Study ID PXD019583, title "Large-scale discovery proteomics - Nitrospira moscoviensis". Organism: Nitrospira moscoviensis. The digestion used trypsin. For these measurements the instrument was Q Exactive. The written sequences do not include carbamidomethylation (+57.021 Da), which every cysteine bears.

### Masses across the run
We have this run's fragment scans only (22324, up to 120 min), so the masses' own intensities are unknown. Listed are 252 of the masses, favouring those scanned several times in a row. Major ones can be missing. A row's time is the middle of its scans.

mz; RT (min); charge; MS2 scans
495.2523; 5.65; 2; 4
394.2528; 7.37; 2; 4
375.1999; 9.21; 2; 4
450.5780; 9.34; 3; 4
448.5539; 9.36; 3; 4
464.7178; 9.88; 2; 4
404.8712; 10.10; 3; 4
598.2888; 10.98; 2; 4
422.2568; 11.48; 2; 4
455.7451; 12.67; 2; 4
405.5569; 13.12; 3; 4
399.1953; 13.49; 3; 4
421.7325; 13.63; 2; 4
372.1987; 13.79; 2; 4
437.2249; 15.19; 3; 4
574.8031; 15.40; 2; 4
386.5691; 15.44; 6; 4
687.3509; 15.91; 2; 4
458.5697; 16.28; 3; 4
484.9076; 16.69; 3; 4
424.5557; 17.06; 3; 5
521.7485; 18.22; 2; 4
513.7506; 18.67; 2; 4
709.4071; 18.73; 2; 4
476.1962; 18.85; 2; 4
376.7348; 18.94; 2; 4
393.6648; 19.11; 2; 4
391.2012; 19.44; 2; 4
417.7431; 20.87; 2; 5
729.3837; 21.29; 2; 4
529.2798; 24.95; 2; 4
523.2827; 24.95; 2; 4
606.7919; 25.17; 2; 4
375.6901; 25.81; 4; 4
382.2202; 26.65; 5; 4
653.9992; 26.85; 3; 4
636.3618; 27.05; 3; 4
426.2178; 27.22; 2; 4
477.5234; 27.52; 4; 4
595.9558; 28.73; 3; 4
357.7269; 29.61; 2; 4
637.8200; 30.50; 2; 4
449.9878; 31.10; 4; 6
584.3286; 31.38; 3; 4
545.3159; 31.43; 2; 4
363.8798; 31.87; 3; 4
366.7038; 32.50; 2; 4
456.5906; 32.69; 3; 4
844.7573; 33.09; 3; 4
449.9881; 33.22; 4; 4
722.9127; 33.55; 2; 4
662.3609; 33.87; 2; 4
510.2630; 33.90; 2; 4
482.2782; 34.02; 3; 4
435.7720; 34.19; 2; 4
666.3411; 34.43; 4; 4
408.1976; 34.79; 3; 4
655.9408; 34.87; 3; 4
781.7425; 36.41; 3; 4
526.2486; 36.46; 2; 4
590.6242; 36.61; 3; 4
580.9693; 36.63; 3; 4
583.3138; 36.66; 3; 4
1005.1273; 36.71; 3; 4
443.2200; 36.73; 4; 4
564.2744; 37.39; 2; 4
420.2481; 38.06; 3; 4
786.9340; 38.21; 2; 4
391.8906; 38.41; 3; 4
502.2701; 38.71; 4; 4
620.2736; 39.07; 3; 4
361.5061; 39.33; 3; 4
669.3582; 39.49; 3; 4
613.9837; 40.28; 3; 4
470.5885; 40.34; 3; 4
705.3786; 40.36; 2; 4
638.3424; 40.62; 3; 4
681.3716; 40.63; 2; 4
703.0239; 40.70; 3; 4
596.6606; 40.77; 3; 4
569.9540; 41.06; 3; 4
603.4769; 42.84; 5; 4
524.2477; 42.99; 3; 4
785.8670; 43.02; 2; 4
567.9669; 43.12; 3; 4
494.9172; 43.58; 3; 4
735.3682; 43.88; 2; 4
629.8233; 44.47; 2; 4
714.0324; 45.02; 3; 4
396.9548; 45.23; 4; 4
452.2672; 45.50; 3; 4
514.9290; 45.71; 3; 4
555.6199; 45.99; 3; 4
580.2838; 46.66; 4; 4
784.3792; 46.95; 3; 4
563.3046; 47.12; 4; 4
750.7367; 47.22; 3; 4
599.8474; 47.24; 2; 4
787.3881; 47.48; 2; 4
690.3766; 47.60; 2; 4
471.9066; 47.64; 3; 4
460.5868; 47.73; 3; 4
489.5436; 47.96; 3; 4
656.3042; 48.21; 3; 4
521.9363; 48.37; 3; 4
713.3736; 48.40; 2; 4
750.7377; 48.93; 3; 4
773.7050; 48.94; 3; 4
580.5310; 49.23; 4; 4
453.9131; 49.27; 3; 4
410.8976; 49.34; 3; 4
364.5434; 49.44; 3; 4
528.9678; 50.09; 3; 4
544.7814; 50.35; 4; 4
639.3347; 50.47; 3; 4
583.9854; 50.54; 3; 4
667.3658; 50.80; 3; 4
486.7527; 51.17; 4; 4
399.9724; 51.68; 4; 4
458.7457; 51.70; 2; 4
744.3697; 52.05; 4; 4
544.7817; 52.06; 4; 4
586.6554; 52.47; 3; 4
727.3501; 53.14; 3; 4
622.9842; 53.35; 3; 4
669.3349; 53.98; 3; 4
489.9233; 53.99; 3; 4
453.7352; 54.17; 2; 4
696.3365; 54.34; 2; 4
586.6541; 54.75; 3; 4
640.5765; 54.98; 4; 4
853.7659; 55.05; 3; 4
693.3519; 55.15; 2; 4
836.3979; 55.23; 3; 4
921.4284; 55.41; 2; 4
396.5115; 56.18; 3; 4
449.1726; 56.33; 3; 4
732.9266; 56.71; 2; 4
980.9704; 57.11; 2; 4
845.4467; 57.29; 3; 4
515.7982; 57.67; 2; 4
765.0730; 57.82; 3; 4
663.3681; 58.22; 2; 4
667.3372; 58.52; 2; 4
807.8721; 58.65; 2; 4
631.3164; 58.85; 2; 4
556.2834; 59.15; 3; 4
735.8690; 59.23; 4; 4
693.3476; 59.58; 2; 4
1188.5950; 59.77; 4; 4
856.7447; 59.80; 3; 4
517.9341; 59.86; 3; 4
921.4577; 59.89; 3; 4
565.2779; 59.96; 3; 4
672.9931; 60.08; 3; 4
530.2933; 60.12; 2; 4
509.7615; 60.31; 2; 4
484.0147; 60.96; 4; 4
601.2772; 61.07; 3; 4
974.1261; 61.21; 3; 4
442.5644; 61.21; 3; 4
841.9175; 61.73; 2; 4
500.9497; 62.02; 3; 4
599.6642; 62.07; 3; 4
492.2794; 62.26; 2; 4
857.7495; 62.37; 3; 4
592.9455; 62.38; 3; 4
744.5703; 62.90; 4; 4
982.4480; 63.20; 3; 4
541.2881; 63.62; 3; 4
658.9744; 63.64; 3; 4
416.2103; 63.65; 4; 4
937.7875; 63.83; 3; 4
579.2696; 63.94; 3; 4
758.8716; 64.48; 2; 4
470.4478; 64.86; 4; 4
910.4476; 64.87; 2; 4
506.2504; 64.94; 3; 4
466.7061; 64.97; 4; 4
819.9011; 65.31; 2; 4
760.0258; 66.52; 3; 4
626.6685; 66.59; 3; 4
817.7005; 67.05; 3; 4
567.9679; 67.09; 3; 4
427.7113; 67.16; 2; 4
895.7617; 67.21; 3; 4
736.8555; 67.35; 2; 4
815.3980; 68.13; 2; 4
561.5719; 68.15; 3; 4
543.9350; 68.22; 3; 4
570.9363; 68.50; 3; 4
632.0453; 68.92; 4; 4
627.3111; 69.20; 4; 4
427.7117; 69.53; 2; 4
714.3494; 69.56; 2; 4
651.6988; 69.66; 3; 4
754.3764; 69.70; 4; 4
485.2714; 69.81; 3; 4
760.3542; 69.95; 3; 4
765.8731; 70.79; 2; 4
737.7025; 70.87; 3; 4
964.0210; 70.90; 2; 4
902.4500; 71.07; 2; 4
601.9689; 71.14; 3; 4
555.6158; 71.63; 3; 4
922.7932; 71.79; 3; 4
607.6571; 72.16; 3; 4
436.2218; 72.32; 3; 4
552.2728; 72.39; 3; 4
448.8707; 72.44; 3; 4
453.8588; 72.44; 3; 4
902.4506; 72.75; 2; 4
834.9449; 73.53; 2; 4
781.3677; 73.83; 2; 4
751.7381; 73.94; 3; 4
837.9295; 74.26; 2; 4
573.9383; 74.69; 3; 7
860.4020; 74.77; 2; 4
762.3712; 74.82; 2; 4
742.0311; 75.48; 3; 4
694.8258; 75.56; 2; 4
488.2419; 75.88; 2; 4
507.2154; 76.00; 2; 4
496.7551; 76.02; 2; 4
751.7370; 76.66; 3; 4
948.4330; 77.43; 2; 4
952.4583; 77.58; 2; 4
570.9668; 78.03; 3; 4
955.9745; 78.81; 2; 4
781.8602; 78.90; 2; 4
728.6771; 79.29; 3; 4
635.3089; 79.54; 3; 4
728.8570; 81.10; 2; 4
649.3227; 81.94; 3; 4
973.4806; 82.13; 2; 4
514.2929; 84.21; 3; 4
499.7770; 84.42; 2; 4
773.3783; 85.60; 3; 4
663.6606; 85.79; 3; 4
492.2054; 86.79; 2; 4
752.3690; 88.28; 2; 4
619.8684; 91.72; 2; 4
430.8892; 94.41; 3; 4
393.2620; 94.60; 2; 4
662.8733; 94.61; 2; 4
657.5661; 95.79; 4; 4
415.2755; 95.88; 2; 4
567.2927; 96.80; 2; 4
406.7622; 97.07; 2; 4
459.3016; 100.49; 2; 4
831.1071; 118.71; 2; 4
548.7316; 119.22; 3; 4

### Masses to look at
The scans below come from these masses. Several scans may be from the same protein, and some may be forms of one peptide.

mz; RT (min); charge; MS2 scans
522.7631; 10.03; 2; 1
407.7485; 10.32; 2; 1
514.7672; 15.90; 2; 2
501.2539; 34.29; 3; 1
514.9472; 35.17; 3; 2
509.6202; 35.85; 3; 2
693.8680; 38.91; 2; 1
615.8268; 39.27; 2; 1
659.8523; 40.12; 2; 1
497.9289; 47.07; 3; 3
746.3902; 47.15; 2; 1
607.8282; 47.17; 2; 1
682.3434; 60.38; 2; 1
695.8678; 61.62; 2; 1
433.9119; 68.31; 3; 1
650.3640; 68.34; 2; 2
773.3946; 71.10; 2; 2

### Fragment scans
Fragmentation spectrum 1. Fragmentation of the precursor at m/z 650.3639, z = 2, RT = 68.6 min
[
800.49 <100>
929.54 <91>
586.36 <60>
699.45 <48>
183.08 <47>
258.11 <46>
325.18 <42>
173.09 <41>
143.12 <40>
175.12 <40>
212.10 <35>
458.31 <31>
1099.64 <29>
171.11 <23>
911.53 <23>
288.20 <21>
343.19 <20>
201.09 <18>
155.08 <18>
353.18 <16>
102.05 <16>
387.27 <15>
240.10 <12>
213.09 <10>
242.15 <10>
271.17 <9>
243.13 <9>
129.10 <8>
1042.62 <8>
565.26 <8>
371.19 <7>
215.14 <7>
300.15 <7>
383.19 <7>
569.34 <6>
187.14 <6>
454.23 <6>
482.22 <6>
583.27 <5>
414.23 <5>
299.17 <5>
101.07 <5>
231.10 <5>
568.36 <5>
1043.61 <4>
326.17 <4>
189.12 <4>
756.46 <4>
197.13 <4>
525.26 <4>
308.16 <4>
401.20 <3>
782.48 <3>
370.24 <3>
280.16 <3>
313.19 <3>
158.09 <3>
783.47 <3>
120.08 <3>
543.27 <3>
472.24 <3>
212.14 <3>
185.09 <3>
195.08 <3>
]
First choice: EAGLETIQAVIR
ID confidence: secure, 99%
Other candidates: none close
Protein: Chromosomal partitioning protein ParB (parB, A0A0K2G720)
Assignments:
| m/z | ion |
|---|---|
| 175.12 | y1 |
| 288.20 | y2 |
| 387.27 | y3 |
| 458.31 | y4 |
| 586.36 | y5 |
| 699.45 | y6 |
| 800.49 | y7 |
| 929.54 | y8 |
| 1042.62 | y9 |
| 1099.64 | y10 |
| 201.09 | b2 |
| 258.11 | b3 |
| 371.19 | b4 |
| 158.09 | y1-NH3 |
| 271.17 | y2-NH3 |
| 370.24 | y3-NH3 |
| 569.34 | y5-NH3 |
| 782.48 | y7-H2O |
| 783.47 | y7-NH3 |
| 911.53 | y8-H2O |
| 183.08 | b2-H2O |
| 240.10 | b3-H2O |
| 353.18 | b4-H2O |
| 482.22 | b5-H2O |
| 583.27 | b6-H2O |
| 102.05 | a1 |
| 173.09 | a2 |
| 343.19 | a4 |
| 143.12 | internal GL-CO |
| 171.11 | internal GL |
| 187.14 | internal TI-CO |
| 197.13 | internal TI-H2O |
| 213.09 | internal ET-H2O |
| 215.14 | internal TI |
| 231.10 | internal ET |
| 242.15 | internal IQ |
| 243.13 | internal LE |
| 299.17 | internal QAV |
| 300.15 | internal GLE |
| 313.19 | internal IQA |
| 401.20 | internal GLET |
| 414.23 | internal TIQA |
| 472.24 | internal ETIQ |
| 101.07 | immonium Q |

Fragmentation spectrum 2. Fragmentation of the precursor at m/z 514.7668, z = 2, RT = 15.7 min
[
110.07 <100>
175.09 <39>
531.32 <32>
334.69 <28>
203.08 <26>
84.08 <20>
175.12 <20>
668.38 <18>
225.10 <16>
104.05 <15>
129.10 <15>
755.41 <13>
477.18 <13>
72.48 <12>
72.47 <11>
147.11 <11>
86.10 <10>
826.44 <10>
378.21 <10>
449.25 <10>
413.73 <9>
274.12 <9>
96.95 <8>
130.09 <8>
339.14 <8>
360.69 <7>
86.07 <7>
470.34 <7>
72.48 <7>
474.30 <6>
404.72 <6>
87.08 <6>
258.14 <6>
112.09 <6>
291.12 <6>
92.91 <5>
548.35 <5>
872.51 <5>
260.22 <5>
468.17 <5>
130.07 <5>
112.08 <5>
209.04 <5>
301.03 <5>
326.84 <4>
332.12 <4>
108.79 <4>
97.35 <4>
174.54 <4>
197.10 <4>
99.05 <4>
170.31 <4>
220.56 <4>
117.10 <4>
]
First choice: MAASHGLSVR
ID confidence: secure, 99%
Other candidates: none close
Protein: Chromosomal partitioning protein ParB (parB, A0A0K2G720)
Assignments:
| m/z | ion |
|---|---|
| 175.12 | y1 |
| 474.30 | y4 |
| 531.32 | y5 |
| 668.38 | y6 |
| 334.69 | y6²⁺ |
| 755.41 | y7 |
| 378.21 | y7²⁺ |
| 826.44 | y8 |
| 413.73 | y8²⁺ |
| 449.25 | y9²⁺ |
| 203.08 | b2 |
| 274.12 | b3 |
| 404.72 | y8-H2O²⁺ |
| 175.09 | a2 |
| 197.10 | internal SH-CO |
| 225.10 | internal SH |
| 258.14 | internal GLS |
| 86.10 | immonium L/I |
| 104.05 | immonium M |
| 110.07 | immonium H |
| 112.09 | immonium R-NH3 |

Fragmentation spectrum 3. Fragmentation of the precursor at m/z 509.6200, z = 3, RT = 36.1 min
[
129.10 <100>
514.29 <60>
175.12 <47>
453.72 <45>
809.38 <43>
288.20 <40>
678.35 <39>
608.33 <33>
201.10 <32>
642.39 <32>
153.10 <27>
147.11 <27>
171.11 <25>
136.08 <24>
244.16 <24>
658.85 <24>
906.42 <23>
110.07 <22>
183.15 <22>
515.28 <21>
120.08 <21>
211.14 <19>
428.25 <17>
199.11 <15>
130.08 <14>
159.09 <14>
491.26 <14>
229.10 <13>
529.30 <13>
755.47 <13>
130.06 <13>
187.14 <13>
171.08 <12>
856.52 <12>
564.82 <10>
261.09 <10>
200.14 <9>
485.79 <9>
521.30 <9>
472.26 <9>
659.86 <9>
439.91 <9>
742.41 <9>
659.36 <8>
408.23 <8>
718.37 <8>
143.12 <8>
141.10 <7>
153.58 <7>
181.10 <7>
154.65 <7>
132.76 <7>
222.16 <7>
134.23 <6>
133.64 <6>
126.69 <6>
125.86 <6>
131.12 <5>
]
First choice: LPTSASNTIKPEIR
ID confidence: secure, 99%
Other candidates: none close
Protein: Biopolymer transport protein ExbD (exbD, A0A0K2GGM3)
Assignments:
| m/z | ion |
|---|---|
| 175.12 | y1 |
| 288.20 | y2 |
| 514.29 | y4 |
| 642.39 | y5 |
| 755.47 | y6 |
| 856.52 | y7 |
| 485.79 | y8²⁺ |
| 529.30 | y9²⁺ |
| 564.82 | y10²⁺ |
| 608.33 | y11²⁺ |
| 211.14 | b2 |
| 183.15 | a2 |

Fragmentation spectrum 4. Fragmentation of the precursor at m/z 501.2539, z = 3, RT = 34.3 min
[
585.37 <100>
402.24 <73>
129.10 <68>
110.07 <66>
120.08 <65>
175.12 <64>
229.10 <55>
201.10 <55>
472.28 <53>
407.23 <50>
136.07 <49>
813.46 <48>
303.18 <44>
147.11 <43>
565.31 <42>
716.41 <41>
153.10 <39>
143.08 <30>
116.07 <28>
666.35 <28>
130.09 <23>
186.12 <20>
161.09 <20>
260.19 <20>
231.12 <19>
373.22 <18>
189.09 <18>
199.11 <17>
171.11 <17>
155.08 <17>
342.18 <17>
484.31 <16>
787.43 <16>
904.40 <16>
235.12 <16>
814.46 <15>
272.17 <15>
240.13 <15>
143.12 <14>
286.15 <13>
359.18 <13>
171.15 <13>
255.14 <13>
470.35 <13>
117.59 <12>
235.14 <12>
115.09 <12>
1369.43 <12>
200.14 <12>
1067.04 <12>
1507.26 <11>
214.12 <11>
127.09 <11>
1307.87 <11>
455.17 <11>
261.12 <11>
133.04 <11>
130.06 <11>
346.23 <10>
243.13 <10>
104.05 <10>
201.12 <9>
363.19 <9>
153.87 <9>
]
First choice: [-17.0265]-QKHPTFNTYVQR
ID confidence: secure, 99%
Other candidates: none close
Protein: Putative Murein hydrolase EnvC (NITMOv2_3559, A0A0K2GG90)
Assignments:
| m/z | ion |
|---|---|
| 175.12 | y1 |
| 303.18 | y2 |
| 402.24 | y3 |
| 565.31 | y4 |
| 666.35 | y5 |
| 240.13 | b2 |
| 286.15 | y2-NH3 |
| 359.18 | b3-H2O |
| 110.07 | immonium H |
| 120.08 | immonium F |
| 136.07 | immonium Y |
Another precursor seems to contribute: STPMLVTPR, charge 2, m/z 501.28; its peaks: b2 189.09, y2 272.17, y3 373.22, y5 585.37, y6 716.41, y7 813.46

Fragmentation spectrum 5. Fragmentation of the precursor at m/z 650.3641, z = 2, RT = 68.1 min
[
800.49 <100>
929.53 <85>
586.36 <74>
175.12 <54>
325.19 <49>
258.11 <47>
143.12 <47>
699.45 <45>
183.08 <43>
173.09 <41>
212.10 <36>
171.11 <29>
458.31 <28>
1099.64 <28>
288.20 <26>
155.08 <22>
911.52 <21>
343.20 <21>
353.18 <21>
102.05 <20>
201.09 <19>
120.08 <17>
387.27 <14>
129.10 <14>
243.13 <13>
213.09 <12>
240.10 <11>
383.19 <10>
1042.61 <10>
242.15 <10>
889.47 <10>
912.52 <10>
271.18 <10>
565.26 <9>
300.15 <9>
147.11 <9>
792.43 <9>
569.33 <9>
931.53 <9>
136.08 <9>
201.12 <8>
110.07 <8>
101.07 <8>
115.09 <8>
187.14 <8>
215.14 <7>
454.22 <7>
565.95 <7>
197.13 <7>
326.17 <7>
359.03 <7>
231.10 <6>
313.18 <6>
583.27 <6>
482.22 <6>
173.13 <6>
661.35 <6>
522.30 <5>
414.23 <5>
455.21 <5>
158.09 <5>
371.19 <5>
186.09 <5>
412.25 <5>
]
Same precursor as scan 1 and at about the same time. Recurring here: scan 1's y3, y4, y5, y6, y7, y8, y9 and y10.
First choice: EAGLETIQAVIR
ID confidence: secure, 99%
Other candidates: none close
Protein: Chromosomal partitioning protein ParB (parB, A0A0K2G720)
Assignments:
| m/z | ion |
|---|---|
| 175.12 | y1 |
| 288.20 | y2 |
| 387.27 | y3 |
| 458.31 | y4 |
| 586.36 | y5 |
| 699.45 | y6 |
| 800.49 | y7 |
| 929.53 | y8 |
| 1042.61 | y9 |
| 1099.64 | y10 |
| 201.09 | b2 |
| 258.11 | b3 |
| 371.19 | b4 |
| 158.09 | y1-NH3 |
| 271.18 | y2-NH3 |
| 569.33 | y5-NH3 |
| 911.52 | y8-H2O |
| 912.52 | y8-NH3 |
| 183.08 | b2-H2O |
| 240.10 | b3-H2O |
| 353.18 | b4-H2O |
| 482.22 | b5-H2O |
| 583.27 | b6-H2O |
| 102.05 | a1 |
| 173.09 | a2 |
| 343.20 | a4 |
| 143.12 | internal GL-CO |
| 171.11 | internal GL |
| 187.14 | internal TI-CO |
| 197.13 | internal TI-H2O |
| 213.09 | internal ET-H2O |
| 215.14 | internal TI |
| 231.10 | internal ET |
| 242.15 | internal IQ |
| 243.13 | internal LE |
| 300.15 | internal GLE |
| 313.18 | internal IQA |
| 412.25 | internal IQAV |
| 414.23 | internal TIQA |
| 101.07 | immonium Q |

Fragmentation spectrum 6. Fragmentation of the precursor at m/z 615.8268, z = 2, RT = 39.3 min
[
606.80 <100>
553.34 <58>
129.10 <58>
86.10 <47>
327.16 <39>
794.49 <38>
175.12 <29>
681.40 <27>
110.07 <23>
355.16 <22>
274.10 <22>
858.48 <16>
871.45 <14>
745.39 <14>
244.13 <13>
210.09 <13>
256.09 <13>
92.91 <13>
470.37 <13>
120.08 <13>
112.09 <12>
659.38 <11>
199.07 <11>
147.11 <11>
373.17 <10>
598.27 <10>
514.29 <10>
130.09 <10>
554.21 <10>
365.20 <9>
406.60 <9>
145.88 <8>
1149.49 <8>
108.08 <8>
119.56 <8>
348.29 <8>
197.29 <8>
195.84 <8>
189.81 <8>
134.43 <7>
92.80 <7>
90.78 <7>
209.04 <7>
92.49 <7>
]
First choice: ESGVLQPVM[+15.9949]VR
ID confidence: probable, 90%
Other candidates: none close
Protein: Chromosomal partitioning protein ParB (parB, A0A0K2G720)
Assignments:
| m/z | ion |
|---|---|
| 175.12 | y1 |
| 745.39 | y6 |
| 858.48 | y7 |
| 274.10 | b3 |
| 373.17 | b4 |
| 553.34 | y5-CH4SO |
| 681.40 | y6-CH4SO |
| 794.49 | y7-CH4SO |
| 199.07 | b2-H2O |
| 256.09 | b3-H2O |
| 355.16 | b4-H2O |
| 244.13 | internal SGV |
| 86.10 | immonium L/I |
| 112.09 | immonium R-NH3 |

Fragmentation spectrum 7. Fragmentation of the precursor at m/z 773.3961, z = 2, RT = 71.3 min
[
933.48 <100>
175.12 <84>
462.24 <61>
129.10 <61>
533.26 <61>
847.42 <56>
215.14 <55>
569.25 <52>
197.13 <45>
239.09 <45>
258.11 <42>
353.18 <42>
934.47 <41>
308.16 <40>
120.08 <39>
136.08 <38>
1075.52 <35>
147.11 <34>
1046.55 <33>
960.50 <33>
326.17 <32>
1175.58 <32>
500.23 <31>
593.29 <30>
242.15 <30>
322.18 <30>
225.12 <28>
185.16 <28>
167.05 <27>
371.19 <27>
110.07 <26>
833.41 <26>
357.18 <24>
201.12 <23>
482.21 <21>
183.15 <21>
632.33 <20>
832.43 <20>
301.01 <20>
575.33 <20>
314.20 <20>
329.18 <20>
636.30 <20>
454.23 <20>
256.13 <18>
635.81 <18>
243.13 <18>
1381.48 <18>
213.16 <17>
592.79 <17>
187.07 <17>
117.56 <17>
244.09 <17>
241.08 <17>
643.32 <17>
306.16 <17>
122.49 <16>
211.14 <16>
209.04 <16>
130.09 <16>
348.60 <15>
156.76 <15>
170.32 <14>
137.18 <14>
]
First choice: EIQEITEQLGVMR
ID confidence: secure, 99%
Other candidates: none close
Protein: Putative Murein hydrolase EnvC (NITMOv2_3559, A0A0K2GG90)
Assignments:
| m/z | ion |
|---|---|
| 175.12 | y1 |
| 306.16 | y2 |
| 462.24 | y4 |
| 575.33 | y5 |
| 832.43 | y7 |
| 933.48 | y8 |
| 1046.55 | y9 |
| 1175.58 | y10 |
| 243.13 | b2 |
| 371.19 | b3 |
| 500.23 | b4 |
| 643.32 | y11-H2O²⁺ |
| 225.12 | b2-H2O |
| 353.18 | b3-H2O |
| 482.21 | b4-H2O |
| 215.14 | a2 |

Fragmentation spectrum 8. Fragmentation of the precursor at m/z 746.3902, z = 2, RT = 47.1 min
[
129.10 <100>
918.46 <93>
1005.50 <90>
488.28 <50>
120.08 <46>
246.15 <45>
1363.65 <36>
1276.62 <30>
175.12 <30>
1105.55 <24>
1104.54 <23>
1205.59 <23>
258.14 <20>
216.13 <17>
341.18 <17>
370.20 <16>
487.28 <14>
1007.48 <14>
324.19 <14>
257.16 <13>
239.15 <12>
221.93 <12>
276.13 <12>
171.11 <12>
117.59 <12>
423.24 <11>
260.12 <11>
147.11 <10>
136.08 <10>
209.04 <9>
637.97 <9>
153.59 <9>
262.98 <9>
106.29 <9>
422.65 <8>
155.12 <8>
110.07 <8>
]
First choice: KSATVSPFADLEAR
ID confidence: probable, 90%
Other candidates: none close
Protein: Chromosomal partitioning protein ParB (parB, A0A0K2G720)
Assignments:
| m/z | ion |
|---|---|
| 175.12 | y1 |
| 246.15 | y2 |
| 488.28 | y4 |
| 918.46 | y8 |
| 1005.50 | y9 |
| 216.13 | b2 |
| 487.28 | b5 |
| 370.20 | b4-H2O |
| 260.12 | internal SAT |
| 120.08 | immonium F |

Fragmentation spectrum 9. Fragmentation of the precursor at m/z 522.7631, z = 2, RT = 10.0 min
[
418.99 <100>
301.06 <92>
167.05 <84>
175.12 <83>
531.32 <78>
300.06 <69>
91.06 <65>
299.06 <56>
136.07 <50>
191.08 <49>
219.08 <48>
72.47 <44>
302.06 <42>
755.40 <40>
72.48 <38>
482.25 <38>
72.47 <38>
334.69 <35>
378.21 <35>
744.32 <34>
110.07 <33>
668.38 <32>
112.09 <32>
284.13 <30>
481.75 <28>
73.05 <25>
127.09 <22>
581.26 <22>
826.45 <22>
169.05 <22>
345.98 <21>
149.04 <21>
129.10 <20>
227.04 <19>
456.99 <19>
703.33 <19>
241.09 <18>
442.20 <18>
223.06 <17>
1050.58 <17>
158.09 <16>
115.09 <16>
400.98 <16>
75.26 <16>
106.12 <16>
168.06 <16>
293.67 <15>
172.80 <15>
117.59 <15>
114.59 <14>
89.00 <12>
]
Against scan 2, this peptide measures about 15.99 Da heavier. The peaks in common include that scan's y1, y5, y6, y6²⁺, y7²⁺ and y8. Shifted by that mass: scan 2's b2 to 219.08.
First choice: M[+15.9949]AASHGLSVR
ID confidence: secure, 99%
Other candidates: none close
Protein: Chromosomal partitioning protein ParB (parB, A0A0K2G720)
Assignments:
| m/z | ion |
|---|---|
| 175.12 | y1 |
| 531.32 | y5 |
| 668.38 | y6 |
| 334.69 | y6²⁺ |
| 378.21 | y7²⁺ |
| 826.45 | y8 |
| 219.08 | b2 |
| 158.09 | y1-NH3 |
| 191.08 | a2 |
| 110.07 | immonium H |
| 112.09 | immonium R-NH3 |

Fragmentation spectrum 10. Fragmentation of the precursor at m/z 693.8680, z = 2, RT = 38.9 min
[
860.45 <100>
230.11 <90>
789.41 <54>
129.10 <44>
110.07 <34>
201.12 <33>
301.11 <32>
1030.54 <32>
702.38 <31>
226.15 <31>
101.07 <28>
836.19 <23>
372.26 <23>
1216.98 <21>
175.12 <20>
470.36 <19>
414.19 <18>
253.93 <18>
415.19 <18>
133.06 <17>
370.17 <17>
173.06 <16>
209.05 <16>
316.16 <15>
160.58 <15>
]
First choice: IDQGIASGQLTQR
ID confidence: probable, 90%
Other candidates: none close
Protein: Uncharacterized protein (NITMOv2_1027, A0A0K2G931)
Assignments:
| m/z | ion |
|---|---|
| 175.12 | y1 |
| 702.38 | y6 |
| 789.41 | y7 |
| 860.45 | y8 |
| 1030.54 | y10 |
| 414.19 | b4 |
| 201.12 | a2 |
| 301.11 | internal DQG |
| 101.07 | immonium Q |

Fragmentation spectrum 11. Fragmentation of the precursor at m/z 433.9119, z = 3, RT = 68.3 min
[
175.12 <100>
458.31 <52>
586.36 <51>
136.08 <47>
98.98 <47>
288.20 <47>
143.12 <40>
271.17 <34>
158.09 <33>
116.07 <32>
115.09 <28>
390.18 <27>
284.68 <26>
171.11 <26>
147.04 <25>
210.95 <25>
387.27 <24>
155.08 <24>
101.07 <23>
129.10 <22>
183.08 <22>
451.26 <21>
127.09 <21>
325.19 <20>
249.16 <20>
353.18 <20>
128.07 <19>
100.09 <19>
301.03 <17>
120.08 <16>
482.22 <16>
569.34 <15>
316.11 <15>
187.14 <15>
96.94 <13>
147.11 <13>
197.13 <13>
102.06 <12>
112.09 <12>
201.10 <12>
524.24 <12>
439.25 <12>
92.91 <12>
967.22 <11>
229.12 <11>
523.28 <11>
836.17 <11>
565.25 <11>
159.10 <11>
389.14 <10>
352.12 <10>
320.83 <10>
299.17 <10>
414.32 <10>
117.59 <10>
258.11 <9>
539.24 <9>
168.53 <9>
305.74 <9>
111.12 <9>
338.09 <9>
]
The same neutral mass as scan 5, in a different charge state and at about the same time. The peaks in common include scan 5's b3, y1, y2, y3, y4 and y5.
First choice: EAGLETIQAVIR
ID confidence: secure, 99%
Other candidates: none close
Protein: Chromosomal partitioning protein ParB (parB, A0A0K2G720)
Assignments:
| m/z | ion |
|---|---|
| 175.12 | y1 |
| 288.20 | y2 |
| 387.27 | y3 |
| 458.31 | y4 |
| 586.36 | y5 |
| 258.11 | b3 |
| 158.09 | y1-NH3 |
| 271.17 | y2-NH3 |
| 569.34 | y5-NH3 |
| 183.08 | b2-H2O |
| 353.18 | b4-H2O |
| 482.22 | b5-H2O |
| 102.06 | a1 |
| 299.17 | internal QAV |
| 101.07 | immonium Q |
| 112.09 | immonium R-NH3 |

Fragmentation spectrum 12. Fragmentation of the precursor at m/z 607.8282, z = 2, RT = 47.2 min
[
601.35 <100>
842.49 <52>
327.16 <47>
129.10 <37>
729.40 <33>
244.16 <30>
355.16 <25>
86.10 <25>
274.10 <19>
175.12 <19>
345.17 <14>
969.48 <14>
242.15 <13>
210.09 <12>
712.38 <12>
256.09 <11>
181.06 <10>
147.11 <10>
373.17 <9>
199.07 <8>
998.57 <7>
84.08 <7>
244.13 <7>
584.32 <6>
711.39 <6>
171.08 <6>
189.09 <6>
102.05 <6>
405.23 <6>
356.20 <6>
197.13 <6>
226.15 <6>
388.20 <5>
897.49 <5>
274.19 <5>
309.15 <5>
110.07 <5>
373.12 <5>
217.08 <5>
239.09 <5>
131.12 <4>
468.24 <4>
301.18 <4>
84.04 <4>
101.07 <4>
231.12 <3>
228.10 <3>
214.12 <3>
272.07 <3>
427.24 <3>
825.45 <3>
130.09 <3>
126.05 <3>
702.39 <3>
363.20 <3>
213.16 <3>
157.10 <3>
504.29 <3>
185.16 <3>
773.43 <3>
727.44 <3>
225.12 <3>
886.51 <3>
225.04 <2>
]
Against scan 6, the neutral mass is about 16.00 Da lighter. Shared peaks include that scan's b3, b4 and y1. Shifted by that mass: that scan's y6 to 729.40, y7 to 842.49.
First choice: ESGVLQPVMVR
ID confidence: secure, 99%
Other candidates: none close
Protein: Chromosomal partitioning protein ParB (parB, A0A0K2G720)
Assignments:
| m/z | ion |
|---|---|
| 175.12 | y1 |
| 274.19 | y2 |
| 405.23 | y3 |
| 504.29 | y4 |
| 601.35 | y5 |
| 301.18 | y5²⁺ |
| 729.40 | y6 |
| 842.49 | y7 |
| 998.57 | y9 |
| 217.08 | b2 |
| 274.10 | b3 |
| 373.17 | b4 |
| 388.20 | y3-NH3 |
| 584.32 | y5-NH3 |
| 712.38 | y6-NH3 |
| 199.07 | b2-H2O |
| 256.09 | b3-H2O |
| 355.16 | b4-H2O |
| 102.05 | a1 |
| 189.09 | a2 |
| 345.17 | a4 |
| 129.10 | internal GV-CO |
| 157.10 | internal GV |
| 185.16 | internal VL-CO |
| 197.13 | internal PV |
| 213.16 | internal VL |
| 231.12 | internal VM |
| 242.15 | internal LQ |
| 244.13 | internal SGV |
| 427.24 | internal PVMV |
| 84.04 | immonium E-H2O |
| 86.10 | immonium L/I |
| 101.07 | immonium Q |

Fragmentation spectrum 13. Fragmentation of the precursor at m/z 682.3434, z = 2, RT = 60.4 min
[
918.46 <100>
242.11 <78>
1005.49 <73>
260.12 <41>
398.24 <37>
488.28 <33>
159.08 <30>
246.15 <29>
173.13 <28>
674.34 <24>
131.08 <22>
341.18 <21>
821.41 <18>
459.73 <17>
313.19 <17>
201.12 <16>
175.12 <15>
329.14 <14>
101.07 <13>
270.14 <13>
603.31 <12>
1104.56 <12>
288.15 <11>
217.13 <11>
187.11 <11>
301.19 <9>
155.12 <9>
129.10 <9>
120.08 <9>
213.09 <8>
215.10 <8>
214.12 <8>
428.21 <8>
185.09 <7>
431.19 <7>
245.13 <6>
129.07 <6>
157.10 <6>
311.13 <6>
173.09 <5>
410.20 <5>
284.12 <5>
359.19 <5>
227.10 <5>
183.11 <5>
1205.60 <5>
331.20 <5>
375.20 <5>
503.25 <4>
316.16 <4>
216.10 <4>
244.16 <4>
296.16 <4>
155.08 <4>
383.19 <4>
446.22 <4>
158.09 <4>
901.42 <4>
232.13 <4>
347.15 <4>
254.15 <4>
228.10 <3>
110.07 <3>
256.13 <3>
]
Relative to scan 8, this peptide measures about 128.09 Da lighter. The peaks in common include that scan's y1, y2, y4, y8 and y9. Moved by the same mass: that scan's b5 to 359.19 (b4 here).
First choice: SATVSPFADLEAR
ID confidence: secure, 99%
Other candidates: none close
Protein: Chromosomal partitioning protein ParB (parB, A0A0K2G720)
Assignments:
| m/z | ion |
|---|---|
| 175.12 | y1 |
| 246.15 | y2 |
| 375.20 | y3 |
| 488.28 | y4 |
| 603.31 | y5 |
| 674.34 | y6 |
| 821.41 | y7 |
| 918.46 | y8 |
| 459.73 | y8²⁺ |
| 1005.49 | y9 |
| 503.25 | y9²⁺ |
| 1104.56 | y10 |
| 1205.60 | y11 |
| 159.08 | b2 |
| 260.12 | b3 |
| 359.19 | b4 |
| 446.22 | b5 |
| 158.09 | y1-NH3 |
| 242.11 | b3-H2O |
| 341.18 | b4-H2O |
| 428.21 | b5-H2O |
| 131.08 | a2 |
| 232.13 | a3 |
| 331.20 | a4 |
| 155.08 | internal AT-H2O |
| 157.10 | internal SP-CO |
| 173.09 | internal AT |
| 173.13 | internal TV-CO |
| 183.11 | internal TV-H2O |
| 185.09 | internal SP |
| 187.11 | internal VS |
| 201.12 | internal TV |
| 217.13 | internal PF-CO |
| 245.13 | internal PF |
| 270.14 | internal TVS-H2O |
| 288.15 | internal TVS |
| 316.16 | internal PFA |
| 431.19 | internal PFAD |
| 120.08 | immonium F |

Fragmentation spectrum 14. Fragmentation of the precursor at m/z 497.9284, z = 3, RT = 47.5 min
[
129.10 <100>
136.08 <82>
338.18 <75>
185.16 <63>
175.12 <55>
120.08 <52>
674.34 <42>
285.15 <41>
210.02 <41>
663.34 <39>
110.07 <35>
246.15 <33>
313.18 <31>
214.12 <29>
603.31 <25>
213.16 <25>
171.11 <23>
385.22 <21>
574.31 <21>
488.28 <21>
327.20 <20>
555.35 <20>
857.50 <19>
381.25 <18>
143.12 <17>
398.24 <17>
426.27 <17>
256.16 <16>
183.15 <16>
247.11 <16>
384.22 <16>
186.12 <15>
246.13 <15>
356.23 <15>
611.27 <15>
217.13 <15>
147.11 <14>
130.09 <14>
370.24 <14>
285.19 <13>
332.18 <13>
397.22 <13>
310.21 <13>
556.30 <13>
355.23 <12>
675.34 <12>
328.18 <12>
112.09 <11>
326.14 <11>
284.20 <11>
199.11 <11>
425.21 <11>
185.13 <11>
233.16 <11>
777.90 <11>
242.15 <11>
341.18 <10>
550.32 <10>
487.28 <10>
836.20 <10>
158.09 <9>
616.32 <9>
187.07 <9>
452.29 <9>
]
Same neutral mass as scan 8, at another charge and at about the same time. Shared peaks include scan 8's b5, y1, y2 and y4.
First choice: KSATVSPFADLEAR
ID confidence: secure, 99%
Other candidates: none close
Protein: Chromosomal partitioning protein ParB (parB, A0A0K2G720)
Assignments:
| m/z | ion |
|---|---|
| 175.12 | y1 |
| 246.15 | y2 |
| 488.28 | y4 |
| 603.31 | y5 |
| 674.34 | y6 |
| 487.28 | b5 |
| 574.31 | b6 |
| 158.09 | y1-NH3 |
| 199.11 | b2-NH3 |
| 556.30 | b6-H2O |
| 112.09 | immonium R-NH3 |
| 120.08 | immonium F |

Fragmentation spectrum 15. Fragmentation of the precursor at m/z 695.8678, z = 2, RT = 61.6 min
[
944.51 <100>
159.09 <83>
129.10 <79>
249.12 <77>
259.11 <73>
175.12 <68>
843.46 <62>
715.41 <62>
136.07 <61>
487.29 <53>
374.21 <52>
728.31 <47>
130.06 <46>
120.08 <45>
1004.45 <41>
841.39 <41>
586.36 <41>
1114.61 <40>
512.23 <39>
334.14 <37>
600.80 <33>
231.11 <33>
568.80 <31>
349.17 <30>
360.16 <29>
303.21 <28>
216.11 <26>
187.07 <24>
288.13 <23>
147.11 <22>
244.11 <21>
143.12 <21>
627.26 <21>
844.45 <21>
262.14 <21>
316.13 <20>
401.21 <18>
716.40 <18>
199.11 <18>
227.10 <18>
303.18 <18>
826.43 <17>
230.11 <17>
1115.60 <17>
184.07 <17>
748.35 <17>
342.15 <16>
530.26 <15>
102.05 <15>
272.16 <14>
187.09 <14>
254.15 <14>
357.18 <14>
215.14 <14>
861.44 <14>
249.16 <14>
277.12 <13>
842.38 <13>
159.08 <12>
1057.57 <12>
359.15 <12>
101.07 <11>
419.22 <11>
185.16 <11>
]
First choice: EFGLTQEVIAQR
ID confidence: secure, 99%
Other candidates: none close
Protein: Chromosomal partitioning protein ParB (parB, A0A0K2G720)
Assignments:
| m/z | ion |
|---|---|
| 175.12 | y1 |
| 303.18 | y2 |
| 374.21 | y3 |
| 487.29 | y4 |
| 586.36 | y5 |
| 715.41 | y6 |
| 843.46 | y7 |
| 944.51 | y8 |
| 1114.61 | y10 |
| 277.12 | b2 |
| 334.14 | b3 |
| 826.43 | y7-NH3 |
| 259.11 | b2-H2O |
| 316.13 | b3-H2O |
| 530.26 | b5-H2O |
| 102.05 | a1 |
| 249.12 | a2 |
| 215.14 | internal LT |
| 230.11 | internal TQ |
| 254.15 | internal GLT-H2O |
| 272.16 | internal GLT |
| 359.15 | internal TQE |
| 419.22 | internal FGLT |
| 101.07 | immonium Q |
| 120.08 | immonium F |

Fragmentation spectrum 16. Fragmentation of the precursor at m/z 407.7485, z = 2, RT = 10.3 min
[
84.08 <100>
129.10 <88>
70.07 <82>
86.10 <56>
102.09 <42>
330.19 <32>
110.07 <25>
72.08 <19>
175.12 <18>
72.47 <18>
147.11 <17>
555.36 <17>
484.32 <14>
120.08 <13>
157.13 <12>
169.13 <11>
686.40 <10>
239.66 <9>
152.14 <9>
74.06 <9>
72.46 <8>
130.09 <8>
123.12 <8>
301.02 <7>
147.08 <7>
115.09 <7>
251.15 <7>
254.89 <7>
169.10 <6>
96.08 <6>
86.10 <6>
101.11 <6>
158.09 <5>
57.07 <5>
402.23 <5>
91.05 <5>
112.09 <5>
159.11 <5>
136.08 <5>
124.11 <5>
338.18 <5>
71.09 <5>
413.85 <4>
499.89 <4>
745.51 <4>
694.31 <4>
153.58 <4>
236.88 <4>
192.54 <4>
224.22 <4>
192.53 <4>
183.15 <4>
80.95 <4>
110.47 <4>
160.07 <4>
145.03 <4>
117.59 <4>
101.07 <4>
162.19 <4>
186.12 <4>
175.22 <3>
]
First choice: KMAPVIR
ID confidence: probable, 95%
Other candidates: none close
Protein: NADH-quinone oxidoreductase subunit B (nuoB, A0A0K2G7Q1)
Assignments:
| m/z | ion |
|---|---|
| 175.12 | y1 |
| 484.32 | y4 |
| 555.36 | y5 |
| 686.40 | y6 |
| 158.09 | y1-NH3 |
| 101.11 | a1 |
| 70.07 | immonium P |
| 72.08 | immonium V |
| 84.08 | immonium K-NH3 |
| 86.10 | immonium L/I |
| 112.09 | immonium R-NH3 |

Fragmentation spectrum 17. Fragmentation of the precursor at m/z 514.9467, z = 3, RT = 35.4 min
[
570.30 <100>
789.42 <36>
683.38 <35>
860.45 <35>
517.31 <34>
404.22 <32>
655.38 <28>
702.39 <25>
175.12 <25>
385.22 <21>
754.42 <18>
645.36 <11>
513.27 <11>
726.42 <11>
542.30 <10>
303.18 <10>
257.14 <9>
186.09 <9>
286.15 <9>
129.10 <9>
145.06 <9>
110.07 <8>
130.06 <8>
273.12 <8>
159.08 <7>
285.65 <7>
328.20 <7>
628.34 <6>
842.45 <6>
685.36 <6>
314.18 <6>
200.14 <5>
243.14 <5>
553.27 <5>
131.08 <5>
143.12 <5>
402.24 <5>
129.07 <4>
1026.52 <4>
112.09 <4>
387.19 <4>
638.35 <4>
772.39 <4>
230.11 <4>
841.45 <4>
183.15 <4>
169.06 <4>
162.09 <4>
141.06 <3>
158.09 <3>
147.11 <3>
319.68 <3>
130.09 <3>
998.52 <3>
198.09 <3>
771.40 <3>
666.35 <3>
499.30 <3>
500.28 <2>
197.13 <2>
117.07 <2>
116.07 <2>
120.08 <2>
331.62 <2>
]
Relative to scan 10, this peptide measures about 156.10 Da heavier. Shared peaks include scan 10's y1, y6, y7 and y8. Shifted by that mass: that scan's b4 to 570.30 (b5 here).
First choice: RIDQGIASGQLTQR
ID confidence: secure, 99%
Other candidates: none close
Protein: Uncharacterized protein (NITMOv2_1027, A0A0K2G931)
Assignments:
| m/z | ion |
|---|---|
| 175.12 | y1 |
| 303.18 | y2 |
| 404.22 | y3 |
| 517.31 | y4 |
| 645.36 | y5 |
| 702.39 | y6 |
| 789.42 | y7 |
| 860.45 | y8 |
| 385.22 | b3 |
| 513.27 | b4 |
| 257.14 | b4²⁺ |
| 570.30 | b5 |
| 285.65 | b5²⁺ |
| 683.38 | b6 |
| 754.42 | b7 |
| 841.45 | b8 |
| 1026.52 | b10 |
| 158.09 | y1-NH3 |
| 286.15 | y2-NH3 |
| 387.19 | y3-NH3 |
| 499.30 | y4-H2O |
| 500.28 | y4-NH3 |
| 628.34 | y5-NH3 |
| 314.18 | y5-H2O²⁺ |
| 685.36 | y6-NH3 |
| 771.40 | y7-H2O |
| 772.39 | y7-NH3 |
| 842.45 | y8-H2O |
| 553.27 | b5-NH3 |
| 666.35 | b6-NH3 |
| 542.30 | a5 |
| 655.38 | a6 |
| 726.42 | a7 |
| 117.07 | internal SG-CO |
| 131.08 | internal AS-CO |
| 141.06 | internal AS-H2O |
| 145.06 | internal SG |
| 159.08 | internal AS |
| 186.09 | internal QG |
| 230.11 | internal TQ |
| 273.12 | internal SGQ |
| 112.09 | immonium R-NH3 |

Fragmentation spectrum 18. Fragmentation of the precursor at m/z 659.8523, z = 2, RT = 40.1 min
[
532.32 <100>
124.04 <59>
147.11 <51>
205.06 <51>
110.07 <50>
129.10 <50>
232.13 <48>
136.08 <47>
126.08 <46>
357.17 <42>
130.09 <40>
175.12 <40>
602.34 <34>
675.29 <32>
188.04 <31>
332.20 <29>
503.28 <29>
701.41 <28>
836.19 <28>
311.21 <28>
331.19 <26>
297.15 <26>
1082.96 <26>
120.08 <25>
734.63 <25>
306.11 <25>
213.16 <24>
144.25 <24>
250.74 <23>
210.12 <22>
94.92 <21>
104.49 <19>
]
First choice: GM[+15.9949]TAQLVVEQVK
ID confidence: secure, 99%
Other candidates: none close
Protein: Radical SAM core domain-containing protein (NITMOv2_1729, A0A0K2GBA0)
Assignments:
| m/z | ion |
|---|---|
| 147.11 | y1 |
| 503.28 | y4 |
| 602.34 | y5 |
| 701.41 | y6 |
| 205.06 | b2 |
| 306.11 | b3 |
| 129.10 | y1-H2O |
| 130.09 | y1-NH3 |
| 357.17 | internal VEQ |

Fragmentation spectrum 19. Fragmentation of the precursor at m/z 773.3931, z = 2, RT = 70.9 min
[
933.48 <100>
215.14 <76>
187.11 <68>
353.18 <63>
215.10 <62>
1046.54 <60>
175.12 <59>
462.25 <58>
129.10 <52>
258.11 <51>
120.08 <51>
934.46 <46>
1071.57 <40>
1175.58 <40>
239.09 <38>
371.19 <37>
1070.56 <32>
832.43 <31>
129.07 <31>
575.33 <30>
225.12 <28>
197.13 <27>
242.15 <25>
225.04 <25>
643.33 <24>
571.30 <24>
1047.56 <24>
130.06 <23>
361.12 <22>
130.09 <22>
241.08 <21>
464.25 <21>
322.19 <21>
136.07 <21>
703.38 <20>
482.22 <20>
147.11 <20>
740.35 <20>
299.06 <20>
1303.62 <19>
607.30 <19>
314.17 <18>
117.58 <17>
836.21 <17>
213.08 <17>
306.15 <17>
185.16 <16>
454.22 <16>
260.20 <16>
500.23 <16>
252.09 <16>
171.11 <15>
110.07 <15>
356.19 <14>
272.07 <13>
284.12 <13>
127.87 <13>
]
The same precursor as scan 7 and at about the same time. Recurring here: that scan's b4, y1, y2, y4, y5, y7, y8 and y10.
First choice: EIQEITEQLGVMR
ID confidence: secure, 99%
Other candidates: none close
Protein: Putative Murein hydrolase EnvC (NITMOv2_3559, A0A0K2GG90)
Assignments:
| m/z | ion |
|---|---|
| 175.12 | y1 |
| 306.15 | y2 |
| 462.25 | y4 |
| 575.33 | y5 |
| 703.38 | y6 |
| 832.43 | y7 |
| 933.48 | y8 |
| 1175.58 | y10 |
| 371.19 | b3 |
| 500.23 | b4 |
| 643.33 | y11-H2O²⁺ |
| 225.12 | b2-H2O |
| 353.18 | b3-H2O |
| 482.22 | b4-H2O |
| 215.14 | a2 |

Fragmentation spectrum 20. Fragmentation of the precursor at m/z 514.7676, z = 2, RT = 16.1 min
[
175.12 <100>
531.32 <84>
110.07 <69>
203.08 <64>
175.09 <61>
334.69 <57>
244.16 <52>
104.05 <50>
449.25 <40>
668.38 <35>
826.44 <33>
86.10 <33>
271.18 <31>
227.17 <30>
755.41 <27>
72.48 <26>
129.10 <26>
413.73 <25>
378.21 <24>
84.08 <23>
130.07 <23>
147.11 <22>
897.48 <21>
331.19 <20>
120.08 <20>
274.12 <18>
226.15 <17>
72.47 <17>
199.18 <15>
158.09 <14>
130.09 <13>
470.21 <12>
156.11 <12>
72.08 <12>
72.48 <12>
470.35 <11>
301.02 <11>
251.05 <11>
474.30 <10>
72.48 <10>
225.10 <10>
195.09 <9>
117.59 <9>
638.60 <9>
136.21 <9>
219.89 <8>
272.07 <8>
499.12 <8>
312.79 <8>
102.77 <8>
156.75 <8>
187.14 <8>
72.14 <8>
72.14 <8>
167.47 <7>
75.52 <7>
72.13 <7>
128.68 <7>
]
The same precursor as scan 2 and at about the same time. The peaks in common include scan 2's y5, y6, y6²⁺, y7, y7²⁺, y8, y8²⁺ and y9²⁺.
First choice: MAASHGLSVR
ID confidence: secure, 99%
Other candidates: none close
Protein: Chromosomal partitioning protein ParB (parB, A0A0K2G720)
Assignments:
| m/z | ion |
|---|---|
| 175.12 | y1 |
| 474.30 | y4 |
| 531.32 | y5 |
| 668.38 | y6 |
| 334.69 | y6²⁺ |
| 755.41 | y7 |
| 378.21 | y7²⁺ |
| 826.44 | y8 |
| 413.73 | y8²⁺ |
| 897.48 | y9 |
| 449.25 | y9²⁺ |
| 203.08 | b2 |
| 274.12 | b3 |
| 158.09 | y1-NH3 |
| 175.09 | a2 |
| 195.09 | internal HG |
| 225.10 | internal SH |
| 72.08 | immonium V |
| 86.10 | immonium L/I |
| 104.05 | immonium M |
| 110.07 | immonium H |

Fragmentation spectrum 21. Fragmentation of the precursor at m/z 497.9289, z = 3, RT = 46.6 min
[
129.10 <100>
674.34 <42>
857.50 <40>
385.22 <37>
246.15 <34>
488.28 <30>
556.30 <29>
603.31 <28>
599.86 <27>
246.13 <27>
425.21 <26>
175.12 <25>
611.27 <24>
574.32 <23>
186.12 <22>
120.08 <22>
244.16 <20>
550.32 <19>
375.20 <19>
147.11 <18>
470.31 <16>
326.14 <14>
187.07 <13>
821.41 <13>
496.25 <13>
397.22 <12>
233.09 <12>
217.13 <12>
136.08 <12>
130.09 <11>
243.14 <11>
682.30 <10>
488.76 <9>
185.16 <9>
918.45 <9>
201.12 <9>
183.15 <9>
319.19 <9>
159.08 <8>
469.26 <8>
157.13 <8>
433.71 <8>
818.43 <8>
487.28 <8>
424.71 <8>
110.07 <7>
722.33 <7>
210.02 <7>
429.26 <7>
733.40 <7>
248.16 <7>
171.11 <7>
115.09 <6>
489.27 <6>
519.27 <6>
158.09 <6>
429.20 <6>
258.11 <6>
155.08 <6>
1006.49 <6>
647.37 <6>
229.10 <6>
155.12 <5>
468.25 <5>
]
Same neutral mass as scan 8, in a different charge state and at about the same time. The peaks in common include that scan's b5, y1, y2, y4 and y8.
First choice: KSATVSPFADLEAR
ID confidence: secure, 99%
Other candidates: none close
Protein: Chromosomal partitioning protein ParB (parB, A0A0K2G720)
Assignments:
| m/z | ion |
|---|---|
| 175.12 | y1 |
| 246.15 | y2 |
| 375.20 | y3 |
| 488.28 | y4 |
| 603.31 | y5 |
| 674.34 | y6 |
| 821.41 | y7 |
| 918.45 | y8 |
| 487.28 | b5 |
| 574.32 | b6 |
| 818.43 | b8 |
| 158.09 | y1-NH3 |
| 556.30 | b6-H2O |
| 120.08 | immonium F |

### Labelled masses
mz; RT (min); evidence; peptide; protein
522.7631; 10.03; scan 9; M[+15.9949]AASHGLSVR; parB
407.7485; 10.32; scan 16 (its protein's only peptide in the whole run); KMAPVIR; nuoB (rests on one peptide)
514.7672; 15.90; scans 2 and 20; MAASHGLSVR; parB
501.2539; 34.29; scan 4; [-17.0265]-QKHPTFNTYVQR; Putative Murein hydrolase EnvC (A0A0K2GG90)
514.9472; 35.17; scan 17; RIDQGIASGQLTQR; Uncharacterized protein (A0A0K2G931)
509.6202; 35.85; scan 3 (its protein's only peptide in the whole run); LPTSASNTIKPEIR; exbD (rests on one peptide)
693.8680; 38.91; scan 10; IDQGIASGQLTQR; Uncharacterized protein (A0A0K2G931)
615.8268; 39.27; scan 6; ESGVLQPVM[+15.9949]VR; parB
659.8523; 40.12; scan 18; GM[+15.9949]TAQLVVEQVK; Radical SAM core domain-containing protein (A0A0K2GBA0)
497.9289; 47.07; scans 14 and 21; KSATVSPFADLEAR; parB
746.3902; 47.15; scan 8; KSATVSPFADLEAR; parB
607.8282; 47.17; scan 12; ESGVLQPVMVR; parB
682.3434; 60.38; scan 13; SATVSPFADLEAR; parB
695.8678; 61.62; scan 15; EFGLTQEVIAQR; parB
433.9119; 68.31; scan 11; EAGLETIQAVIR; parB
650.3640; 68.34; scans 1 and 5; EAGLETIQAVIR; parB
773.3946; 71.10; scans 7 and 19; EIQEITEQLGVMR; Putative Murein hydrolase EnvC (A0A0K2GG90)

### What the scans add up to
- Scans 1, 2, 5, 6, 8, 9, 11, 12, 13, 14, 15, 20 and 21: 6 peptides of Chromosomal partitioning protein ParB (parB, A0A0K2G720). These scans cover residues 61-71, 92-103, 139-150, 203-212 and 230-243 of its 282 residues.
- Scans 4, 7 and 19: 2 peptides of Putative Murein hydrolase EnvC (NITMOv2_3559, A0A0K2GG90). These scans cover residues 94-106 and 282-293 of its 393 residues.
- Scans 10 and 17: 2 peptides of Uncharacterized protein (NITMOv2_1027, A0A0K2G931). These scans cover residues 37-50 of its 107 residues.